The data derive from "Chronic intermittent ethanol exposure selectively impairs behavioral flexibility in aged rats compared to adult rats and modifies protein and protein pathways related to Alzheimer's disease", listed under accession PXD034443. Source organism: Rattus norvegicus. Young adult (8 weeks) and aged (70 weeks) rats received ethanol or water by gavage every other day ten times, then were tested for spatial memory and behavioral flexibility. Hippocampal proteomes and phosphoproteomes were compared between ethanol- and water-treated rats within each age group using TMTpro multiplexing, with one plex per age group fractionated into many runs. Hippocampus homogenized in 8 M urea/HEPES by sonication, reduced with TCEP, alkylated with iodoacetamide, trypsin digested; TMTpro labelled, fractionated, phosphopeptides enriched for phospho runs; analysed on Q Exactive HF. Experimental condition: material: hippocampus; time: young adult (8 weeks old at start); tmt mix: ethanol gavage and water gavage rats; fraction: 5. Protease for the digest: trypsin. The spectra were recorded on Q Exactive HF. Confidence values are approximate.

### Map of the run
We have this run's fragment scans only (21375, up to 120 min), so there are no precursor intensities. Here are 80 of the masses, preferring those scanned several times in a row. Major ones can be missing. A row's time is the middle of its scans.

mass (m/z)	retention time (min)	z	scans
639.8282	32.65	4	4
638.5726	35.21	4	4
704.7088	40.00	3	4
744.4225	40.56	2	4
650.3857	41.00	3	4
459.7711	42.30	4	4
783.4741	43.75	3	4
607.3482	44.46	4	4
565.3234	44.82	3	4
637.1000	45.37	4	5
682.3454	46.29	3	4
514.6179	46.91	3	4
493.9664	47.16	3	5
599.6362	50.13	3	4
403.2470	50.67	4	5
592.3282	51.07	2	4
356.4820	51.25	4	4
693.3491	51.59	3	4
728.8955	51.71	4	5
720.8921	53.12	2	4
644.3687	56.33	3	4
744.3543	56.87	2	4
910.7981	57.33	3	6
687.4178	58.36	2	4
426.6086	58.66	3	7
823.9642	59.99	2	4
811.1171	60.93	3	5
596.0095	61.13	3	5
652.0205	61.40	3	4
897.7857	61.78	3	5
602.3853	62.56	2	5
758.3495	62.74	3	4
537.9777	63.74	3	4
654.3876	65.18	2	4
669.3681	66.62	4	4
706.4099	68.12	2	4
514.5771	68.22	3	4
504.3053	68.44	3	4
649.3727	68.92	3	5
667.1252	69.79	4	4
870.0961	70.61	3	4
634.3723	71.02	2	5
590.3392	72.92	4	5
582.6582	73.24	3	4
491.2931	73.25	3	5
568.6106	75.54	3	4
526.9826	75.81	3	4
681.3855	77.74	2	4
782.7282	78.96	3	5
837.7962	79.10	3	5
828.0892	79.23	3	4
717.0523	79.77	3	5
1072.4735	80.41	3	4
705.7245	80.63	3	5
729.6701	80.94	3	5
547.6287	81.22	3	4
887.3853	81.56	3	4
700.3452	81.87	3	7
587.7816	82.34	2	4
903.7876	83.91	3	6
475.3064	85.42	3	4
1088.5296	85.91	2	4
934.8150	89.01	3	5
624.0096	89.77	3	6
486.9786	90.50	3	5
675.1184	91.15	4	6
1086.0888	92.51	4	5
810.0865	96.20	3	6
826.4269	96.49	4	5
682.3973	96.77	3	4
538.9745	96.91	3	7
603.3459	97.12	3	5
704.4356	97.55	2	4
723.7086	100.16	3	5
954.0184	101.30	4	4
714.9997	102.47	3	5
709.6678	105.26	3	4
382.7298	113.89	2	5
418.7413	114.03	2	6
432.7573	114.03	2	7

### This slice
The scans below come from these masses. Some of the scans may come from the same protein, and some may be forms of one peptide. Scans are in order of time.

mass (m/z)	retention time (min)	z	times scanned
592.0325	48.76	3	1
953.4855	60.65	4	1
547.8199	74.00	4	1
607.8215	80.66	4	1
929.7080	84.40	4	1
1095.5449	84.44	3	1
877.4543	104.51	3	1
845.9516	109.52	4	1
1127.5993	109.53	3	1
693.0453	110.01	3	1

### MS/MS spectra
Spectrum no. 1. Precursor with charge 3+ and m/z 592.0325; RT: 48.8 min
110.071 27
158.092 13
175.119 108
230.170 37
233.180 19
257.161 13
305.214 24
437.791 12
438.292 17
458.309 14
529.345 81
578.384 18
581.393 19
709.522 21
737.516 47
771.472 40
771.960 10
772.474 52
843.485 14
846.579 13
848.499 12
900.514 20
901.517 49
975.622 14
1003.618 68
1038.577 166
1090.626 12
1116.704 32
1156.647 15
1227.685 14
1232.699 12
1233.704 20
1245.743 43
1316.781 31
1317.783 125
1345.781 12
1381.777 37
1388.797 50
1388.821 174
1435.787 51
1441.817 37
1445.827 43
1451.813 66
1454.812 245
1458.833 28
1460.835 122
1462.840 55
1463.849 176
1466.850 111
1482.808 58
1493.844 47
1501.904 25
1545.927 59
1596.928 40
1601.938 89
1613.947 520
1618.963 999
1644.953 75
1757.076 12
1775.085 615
Matched peaks: 175.119 (y1 +R), 458.309 (y4 +AIV), 529.345 (y5 +A), 771.472 (y7 +IE), 900.514 (y8 +E), 737.516 (b1 +[+304.2071]-K[+304.2071]), 437.791 (b2(2+) +H), 1003.618 (b3 +E), 1116.704 (b4 +I), 1245.743 (b5 +E), 1316.781 (b6 +A), 158.092 (y1-NH3), 257.161 (y2-NH3), 709.522 (a1), 846.579 (a2), 975.622 (a3), 110.071 (immonium H), 305.214 (tag ion)
First choice: [+304.2071]-K[+304.2071]HEIEAAIVR, probability 0.90

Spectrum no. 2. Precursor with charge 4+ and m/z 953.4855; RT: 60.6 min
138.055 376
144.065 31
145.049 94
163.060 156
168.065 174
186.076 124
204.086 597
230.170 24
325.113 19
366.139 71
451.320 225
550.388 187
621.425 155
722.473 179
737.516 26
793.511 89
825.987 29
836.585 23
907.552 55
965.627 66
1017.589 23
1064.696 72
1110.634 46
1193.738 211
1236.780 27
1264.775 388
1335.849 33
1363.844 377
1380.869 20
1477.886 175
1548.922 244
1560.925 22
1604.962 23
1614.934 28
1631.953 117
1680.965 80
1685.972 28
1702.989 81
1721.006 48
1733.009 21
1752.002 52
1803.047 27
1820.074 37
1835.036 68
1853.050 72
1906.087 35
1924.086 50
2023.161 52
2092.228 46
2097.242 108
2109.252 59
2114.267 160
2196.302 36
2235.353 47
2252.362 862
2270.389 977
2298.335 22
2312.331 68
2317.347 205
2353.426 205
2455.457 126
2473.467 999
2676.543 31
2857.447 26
Matched peaks: 451.320 (y1 +K[+304.2071]), 550.388 (y2 +V), 621.425 (y3 +A), 722.473 (y4 +T), 793.511 (y5 +A), 907.552 (y6 +N), 737.516 (b1 +[+304.2071]-K[+304.2071]), 836.585 (b2 +V), 965.627 (b3 +E), 1064.696 (b4 +V), 1193.738 (b5 +E), 1264.775 (b6 +A), 1363.844 (b7 +V), 1477.886 (b8 +N), 1548.922 (b9 +A), 1721.006 (b11 +TA), 1820.074 (b12 +V), 1631.953 (b10-H2O), 1702.989 (b11-H2O), 1803.047 (b12-NH3), 1236.780 (a6), 1335.849 (a7), 138.055 (HexNAc fragment oxonium), 144.065 (HexNAc fragment oxonium), 168.065 (HexNAc-2H2O oxonium), 186.076 (HexNAc-H2O oxonium), 204.086 (HexNAc oxonium), 366.139 (HexHexNAc oxonium), 2270.389 (Y0), 2473.467 (Y1), 2676.543 (Y2)
First choice: [+304.2071]-K[+304.2071]VEVEAVN[+1540.5285]ATAVK[+304.2071], probability 0.90

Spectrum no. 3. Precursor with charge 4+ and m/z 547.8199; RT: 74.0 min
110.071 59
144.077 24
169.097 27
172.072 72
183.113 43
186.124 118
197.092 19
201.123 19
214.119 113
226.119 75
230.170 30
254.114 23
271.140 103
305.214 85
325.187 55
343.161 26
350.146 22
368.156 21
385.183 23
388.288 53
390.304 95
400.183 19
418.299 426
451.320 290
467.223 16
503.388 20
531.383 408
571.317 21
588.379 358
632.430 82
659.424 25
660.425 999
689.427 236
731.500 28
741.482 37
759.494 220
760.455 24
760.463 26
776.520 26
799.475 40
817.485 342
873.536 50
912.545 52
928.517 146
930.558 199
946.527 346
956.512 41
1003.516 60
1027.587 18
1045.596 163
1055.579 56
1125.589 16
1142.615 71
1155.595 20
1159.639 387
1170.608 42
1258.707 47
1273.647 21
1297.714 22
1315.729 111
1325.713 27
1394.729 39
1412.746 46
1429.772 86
Matched peaks: 451.320 (y1 +K[+304.2071]), 588.379 (y2 +H), 689.427 (y3 +T), 760.463 (y4 +A), 817.485 (y5 +G), 946.527 (y6 +E), 1045.596 (y7 +V), 1159.639 (y8 +N), 1258.707 (y9 +V), 1315.729 (y10 +G), 1429.772 (y11 +N), 418.299 (b1 +[+304.2071]-I), 531.383 (b2 +L), 660.425 (b3 +E), 759.494 (b4 +V), 873.536 (b5 +N), 930.558 (b6 +G), 799.475 (y5-H2O), 928.517 (y6-H2O), 1027.587 (y7-H2O), 1142.615 (y8-NH3), 571.317 (y8-H2O(2+)), 1297.714 (y10-H2O), 1412.746 (y11-NH3), 741.482 (b4-H2O), 912.545 (b6-H2O), 390.304 (a1), 503.388 (a2), 632.430 (a3), 731.500 (a4), 144.077 (internal NG-CO), 172.072 (internal NG), 186.124 (internal VN-CO), 214.119 (internal VN), 271.140 (internal VNG), 343.161 (internal EVN), 385.183 (internal NGVN), 400.183 (internal EVNG), 110.071 (immonium H), 305.214 (tag ion)
First choice: [+304.2071]-ILEVNGVNVEGATHK[+304.2071], probability 0.99

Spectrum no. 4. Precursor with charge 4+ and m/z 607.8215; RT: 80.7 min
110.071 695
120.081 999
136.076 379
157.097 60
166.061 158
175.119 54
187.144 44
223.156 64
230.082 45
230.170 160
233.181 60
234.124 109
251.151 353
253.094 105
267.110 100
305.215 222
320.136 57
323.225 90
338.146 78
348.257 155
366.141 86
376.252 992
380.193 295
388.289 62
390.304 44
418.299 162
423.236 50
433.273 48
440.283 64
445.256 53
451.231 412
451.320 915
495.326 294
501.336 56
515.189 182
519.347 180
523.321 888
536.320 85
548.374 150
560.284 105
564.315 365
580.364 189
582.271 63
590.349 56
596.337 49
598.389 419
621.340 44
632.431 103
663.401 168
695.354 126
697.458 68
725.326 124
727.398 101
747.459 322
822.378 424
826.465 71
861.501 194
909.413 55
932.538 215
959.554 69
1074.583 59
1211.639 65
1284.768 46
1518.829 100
Matched peaks: 451.320 (y1 +K[+304.2071]), 598.389 (y2 +F), 697.458 (y3 +V), 959.554 (y5 +FD), 1074.583 (y6 +D), 1211.639 (y7 +H), 1518.829 (y10 +PPI), 251.151 (b2 +IH), 380.193 (b3 +E), 451.231 (b4 +A), 564.315 (b5 +I), 695.354 (b6 +M), 223.156 (a2), 423.236 (a4), 536.320 (a5), 320.136 (internal HEA-H2O), 338.146 (internal HEA), 445.256 (internal PPIH), 515.189 (internal HDFD), 560.284 (internal PPIHD), 725.326 (internal PIHDFD), 110.071 (immonium H), 120.081 (immonium F), 305.215 (tag ion)
First choice: IHEAIMQSPPIHDFDVFK[+304.2071], probability 0.99

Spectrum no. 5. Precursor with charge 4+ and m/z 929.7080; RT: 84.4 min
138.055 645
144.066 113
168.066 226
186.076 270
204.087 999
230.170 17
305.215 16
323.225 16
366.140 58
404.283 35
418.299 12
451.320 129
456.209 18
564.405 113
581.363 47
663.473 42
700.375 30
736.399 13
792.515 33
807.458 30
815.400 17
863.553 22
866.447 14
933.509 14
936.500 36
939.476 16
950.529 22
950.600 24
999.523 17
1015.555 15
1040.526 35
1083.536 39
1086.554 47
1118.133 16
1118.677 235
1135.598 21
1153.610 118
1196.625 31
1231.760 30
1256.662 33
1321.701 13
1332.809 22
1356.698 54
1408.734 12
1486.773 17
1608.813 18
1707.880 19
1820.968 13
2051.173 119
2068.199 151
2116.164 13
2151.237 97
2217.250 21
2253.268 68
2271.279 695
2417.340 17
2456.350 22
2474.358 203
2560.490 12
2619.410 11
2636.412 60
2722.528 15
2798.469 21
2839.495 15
Matched peaks: 451.320 (y1 +K[+304.2071]), 564.405 (y2 +L), 663.473 (y3 +V), 792.515 (y4 +E), 863.553 (y5 +A), 1118.677 (y8 +PAS), 1231.760 (y9 +L), 1332.809 (y10 +T), 404.283 (b1 +[+304.2071]-V), 736.399 (b4 +SNM), 950.529 (b6 +TL), 933.509 (b6-NH3), 138.055 (HexNAc fragment oxonium), 144.066 (HexNAc fragment oxonium), 168.066 (HexNAc-2H2O oxonium), 186.076 (HexNAc-H2O oxonium), 204.087 (HexNAc oxonium), 366.140 (HexHexNAc oxonium), 700.375 (Y4(4+)), 2068.199 (Y0), 2271.279 (Y1), 2417.340 (Y1+Fuc), 2474.358 (Y2), 2636.412 (Y3), 2798.469 (Y4), 456.209 (internal PASAE), 305.215 (tag ion)
First choice: [+304.2071]-VSN[+1647.6132]MTLPASAEVLK[+304.2071], probability 0.90

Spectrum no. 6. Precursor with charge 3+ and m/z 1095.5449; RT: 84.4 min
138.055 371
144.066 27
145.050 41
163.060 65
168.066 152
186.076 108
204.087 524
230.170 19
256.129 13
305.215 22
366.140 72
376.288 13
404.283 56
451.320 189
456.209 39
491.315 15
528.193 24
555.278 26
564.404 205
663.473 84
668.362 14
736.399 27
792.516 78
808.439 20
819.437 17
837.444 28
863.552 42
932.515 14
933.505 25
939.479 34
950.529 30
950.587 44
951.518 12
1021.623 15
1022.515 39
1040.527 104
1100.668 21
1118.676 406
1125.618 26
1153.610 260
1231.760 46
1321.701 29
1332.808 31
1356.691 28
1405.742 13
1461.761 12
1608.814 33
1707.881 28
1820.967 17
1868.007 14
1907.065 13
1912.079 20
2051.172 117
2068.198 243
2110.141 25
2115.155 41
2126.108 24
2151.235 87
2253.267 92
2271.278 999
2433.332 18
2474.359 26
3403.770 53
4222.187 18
Matched peaks: 451.320 (y1 +K[+304.2071]), 564.404 (y2 +L), 663.473 (y3 +V), 792.516 (y4 +E), 863.552 (y5 +A), 950.587 (y6 +S), 1021.623 (y7 +A), 1118.676 (y8 +P), 1231.760 (y9 +L), 1332.808 (y10 +T), 404.283 (b1 +[+304.2071]-V), 491.315 (b2 +S), 736.399 (b4 +NM), 837.444 (b5 +T), 950.529 (b6 +L), 1405.742 (b11), 1100.668 (y8-H2O), 819.437 (b5-H2O), 932.515 (b6-H2O), 933.505 (b6-NH3), 376.288 (a1), 138.055 (HexNAc fragment oxonium), 144.066 (HexNAc fragment oxonium), 168.066 (HexNAc-2H2O oxonium), 186.076 (HexNAc-H2O oxonium), 204.087 (HexNAc oxonium), 366.140 (HexHexNAc oxonium), 528.193 (Hex2HexNAc oxonium), 2068.198 (Y0), 2271.278 (Y1), 2474.359 (Y2), 256.129 (internal PAS), 456.209 (internal PASAE), 555.278 (internal PASAEV), 305.215 (tag ion)
First choice: [+304.2071]-VSN[+1216.4229]MTLPASAEVLK[+304.2071], probability 0.90

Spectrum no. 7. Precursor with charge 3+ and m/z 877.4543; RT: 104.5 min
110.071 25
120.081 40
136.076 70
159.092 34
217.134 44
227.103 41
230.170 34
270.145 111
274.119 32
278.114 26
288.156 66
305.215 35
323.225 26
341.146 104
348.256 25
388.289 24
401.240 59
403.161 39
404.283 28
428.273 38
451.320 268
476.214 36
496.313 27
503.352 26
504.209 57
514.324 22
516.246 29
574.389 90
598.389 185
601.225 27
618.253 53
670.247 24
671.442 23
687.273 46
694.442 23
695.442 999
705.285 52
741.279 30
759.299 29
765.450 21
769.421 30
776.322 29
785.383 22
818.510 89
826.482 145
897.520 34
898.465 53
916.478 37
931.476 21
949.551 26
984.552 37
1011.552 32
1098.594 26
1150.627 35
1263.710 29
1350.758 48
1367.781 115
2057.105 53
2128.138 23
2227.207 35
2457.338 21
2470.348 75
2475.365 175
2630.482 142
Matched peaks: 451.320 (y1 +K[+304.2071]), 598.389 (y2 +F), 695.442 (y3 +P), 826.482 (y4 +M), 897.520 (y5 +A), 984.552 (y6 +S), 1098.594 (y7 +N), 288.156 (b3 +TSV), 401.240 (b4 +L), 514.324 (b5 +L), 916.478 (b8 +SWE), 270.145 (b3-H2O), 496.313 (b5-H2O), 769.421 (b7-H2O), 898.465 (b8-H2O), 1011.552 (b9-H2O), 227.103 (internal PE), 274.119 (internal SW), 278.114 (internal NY), 341.146 (internal PEN), 403.161 (internal SWE), 504.209 (internal PENY), 516.246 (internal LSWE), 618.253 (internal PENYN), 705.285 (internal PENYNS), 120.081 (immonium F), 136.076 (immonium Y), 159.092 (immonium W), 305.215 (tag ion)
First choice: TSVLLSWEIPENYNSAMPFK[+304.2071], probability 0.99

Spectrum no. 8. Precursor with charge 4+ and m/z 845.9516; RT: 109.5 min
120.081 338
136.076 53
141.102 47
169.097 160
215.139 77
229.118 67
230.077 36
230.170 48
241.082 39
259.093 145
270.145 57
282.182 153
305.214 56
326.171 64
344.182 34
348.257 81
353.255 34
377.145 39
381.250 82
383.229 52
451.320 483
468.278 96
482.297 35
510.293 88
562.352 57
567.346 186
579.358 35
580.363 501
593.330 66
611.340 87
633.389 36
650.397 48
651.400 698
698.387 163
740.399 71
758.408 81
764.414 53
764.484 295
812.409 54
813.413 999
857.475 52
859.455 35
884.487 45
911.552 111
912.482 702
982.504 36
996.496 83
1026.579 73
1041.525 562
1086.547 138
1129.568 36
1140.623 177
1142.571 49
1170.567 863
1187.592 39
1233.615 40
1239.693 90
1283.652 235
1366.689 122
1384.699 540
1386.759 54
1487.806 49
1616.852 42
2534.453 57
Matched peaks: 451.320 (y1 +K[+304.2071]), 580.363 (y2 +E), 651.400 (y3 +A), 764.484 (y4 +L), 911.552 (y5 +F), 1026.579 (y6 +D), 1140.623 (y7 +N), 1239.693 (y8 +V), 1386.759 (y9 +F), 1487.806 (y10 +T), 1616.852 (y11 +E), 468.278 (b1 +[+304.2071]-Y), 567.346 (b2 +V), 698.387 (b3 +M), 813.413 (b4 +D), 912.482 (b5 +V), 1041.525 (b6 +E), 1170.567 (b7 +E), 1283.652 (b8 +I), 1384.699 (b9 +T), 562.352 (y2-H2O), 633.389 (y3-H2O), 611.340 (y8-H2O(2+)), 1366.689 (b9-H2O), 884.487 (a5), 1142.571 (a7), 141.102 (internal PA-CO), 169.097 (internal PA), 215.139 (internal IT), 229.118 (internal VE), 230.077 (internal ND), 241.082 (internal EE-H2O), 259.093 (internal EE), 270.145 (internal TPA), 282.182 (internal PAI), 326.171 (internal EIT-H2O), 344.182 (internal EIT), 377.145 (internal NDF), 381.250 (internal PAIV), 383.229 (internal ITPA), 510.293 (internal PAIVE), 120.081 (immonium F), 136.076 (immonium Y), 305.214 (tag ion)
First choice: [+304.2071]-YVMDVEEITPAIVETFVNDFLAEK[+304.2071], probability 0.99

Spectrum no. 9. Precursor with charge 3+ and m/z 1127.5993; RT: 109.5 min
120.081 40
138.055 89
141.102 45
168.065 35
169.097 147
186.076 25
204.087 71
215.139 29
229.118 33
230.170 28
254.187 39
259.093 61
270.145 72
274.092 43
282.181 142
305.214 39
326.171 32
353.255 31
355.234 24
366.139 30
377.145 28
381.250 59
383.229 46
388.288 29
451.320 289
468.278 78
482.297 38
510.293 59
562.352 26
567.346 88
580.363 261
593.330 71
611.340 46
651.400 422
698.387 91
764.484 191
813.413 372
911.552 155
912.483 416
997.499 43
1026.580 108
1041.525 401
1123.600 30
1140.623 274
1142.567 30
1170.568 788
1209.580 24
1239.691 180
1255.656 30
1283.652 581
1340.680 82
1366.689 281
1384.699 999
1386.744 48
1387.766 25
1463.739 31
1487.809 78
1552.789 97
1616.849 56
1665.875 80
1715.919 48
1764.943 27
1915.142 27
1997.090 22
Same neutral mass as scan 8, in a different charge state and at about the same time. The peaks in common include that scan's y3, y4, y5, y6, y7, y8, y10 and y11.
Matched peaks: 451.320 (y1 +K[+304.2071]), 580.363 (y2 +E), 651.400 (y3 +A), 764.484 (y4 +L), 911.552 (y5 +F), 1026.580 (y6 +D), 1140.623 (y7 +N), 1239.691 (y8 +V), 1487.809 (y10 +TF), 1616.849 (y11 +E), 1715.919 (y12 +V), 1997.090 (y15 +PAI), 468.278 (b1 +[+304.2071]-Y), 567.346 (b2 +V), 698.387 (b3 +M), 813.413 (b4 +D), 912.483 (b5 +V), 1041.525 (b6 +E), 1170.568 (b7 +E), 1283.652 (b8 +I), 1384.699 (b9 +T), 1552.789 (b11 +PA), 1665.875 (b12 +I), 1764.943 (b13 +V), 562.352 (y2-H2O), 1123.600 (y7-NH3), 611.340 (y8-H2O(2+)), 1366.689 (b9-H2O), 1463.739 (b10-H2O), 1142.567 (a7), 1255.656 (a8), 141.102 (internal PA-CO), 169.097 (internal PA), 215.139 (internal IT), 229.118 (internal VE), 259.093 (internal EE), 270.145 (internal TPA), 282.181 (internal PAI), 377.145 (internal NDF), 381.250 (internal PAIV), 383.229 (internal ITPA), 510.293 (internal PAIVE), 120.081 (immonium F), 305.214 (tag ion)
First choice: [+304.2071]-YVMDVEEITPAIVETFVNDFLAEK[+304.2071], probability 0.99

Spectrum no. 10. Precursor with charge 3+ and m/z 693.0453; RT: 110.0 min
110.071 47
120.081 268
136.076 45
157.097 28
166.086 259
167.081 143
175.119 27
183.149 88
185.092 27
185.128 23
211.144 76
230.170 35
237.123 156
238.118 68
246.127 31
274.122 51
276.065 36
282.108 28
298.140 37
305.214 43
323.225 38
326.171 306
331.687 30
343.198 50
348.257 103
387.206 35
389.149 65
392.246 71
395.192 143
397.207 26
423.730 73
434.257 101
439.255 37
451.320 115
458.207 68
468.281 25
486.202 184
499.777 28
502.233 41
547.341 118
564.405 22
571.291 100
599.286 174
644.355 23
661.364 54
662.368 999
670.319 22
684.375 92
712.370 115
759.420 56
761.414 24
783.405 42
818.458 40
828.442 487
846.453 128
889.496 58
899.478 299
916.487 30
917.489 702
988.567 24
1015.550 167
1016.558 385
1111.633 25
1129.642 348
Matched peaks: 166.086 (y1 +F), 237.123 (y2 +A), 434.257 (b1 +[+304.2071]-E), 547.341 (b2 +L), 662.368 (b3 +D), 759.420 (b4 +P), 846.453 (b5 +S), 917.489 (b6 +A), 1016.558 (b7 +V), 1129.642 (b8 +L), 644.355 (b3-H2O), 828.442 (b5-H2O), 899.478 (b6-H2O), 1111.633 (b8-H2O), 818.458 (a5), 889.496 (a6), 988.567 (a7), 157.097 (internal PS-CO), 167.081 (internal PS-H2O), 183.149 (internal LP-CO), 185.092 (internal PS), 185.128 (internal LA), 211.144 (internal LP), 246.127 (internal C[+57.0215]L-CO), 274.122 (internal C[+57.0215]L), 276.065 (internal DC[+57.0215]), 326.171 (internal LDP), 387.206 (internal C[+57.0215]LL), 389.149 (internal LDC[+57.0215]), 439.255 (internal LPLD), 468.281 (internal PSAVL), 486.202 (internal PLDC[+57.0215]), 502.233 (internal LDC[+57.0215]L), 599.286 (internal PLDC[+57.0215]L), 712.370 (internal PLDC[+57.0215]LL), 120.081 (immonium F), 305.214 (tag ion)
First choice: [+304.2071]-ELDPSAVLPLDC[+57.0215]LLAF, probability 0.99

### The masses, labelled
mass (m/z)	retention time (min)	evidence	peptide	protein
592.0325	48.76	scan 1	[+304.2071]-K[+304.2071]HEIEAAIVR	Cul3
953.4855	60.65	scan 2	[+304.2071]-K[+304.2071]VEVEAVN[+1540.5285]ATAVK[+304.2071]	Ptprd
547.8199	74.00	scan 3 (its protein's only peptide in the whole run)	[+304.2071]-ILEVNGVNVEGATHK[+304.2071]	Snx27 (rests on one peptide)
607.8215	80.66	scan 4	IHEAIMQSPPIHDFDVFK[+304.2071]	Armt1
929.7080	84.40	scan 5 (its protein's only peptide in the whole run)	[+304.2071]-VSN[+1647.6132]MTLPASAEVLK[+304.2071]	Lamp1 (rests on one peptide)
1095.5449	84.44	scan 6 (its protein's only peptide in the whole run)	[+304.2071]-VSN[+1216.4229]MTLPASAEVLK[+304.2071]	Lamp1 (rests on one peptide)
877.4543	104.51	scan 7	TSVLLSWEIPENYNSAMPFK[+304.2071]	Ptprd
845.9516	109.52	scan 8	[+304.2071]-YVMDVEEITPAIVETFVNDFLAEK[+304.2071]	Nxn
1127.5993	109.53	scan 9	[+304.2071]-YVMDVEEITPAIVETFVNDFLAEK[+304.2071]	Nxn
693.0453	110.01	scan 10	[+304.2071]-ELDPSAVLPLDC[+57.0215]LLAF	Ccar2

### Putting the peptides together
- Scans 2 and 7: 2 peptides of protein-tyrosine-phosphatase (Ptprd, A0ABK0LD14). These scans cover residues 720-732 and 1035-1054 of its 1929 residues.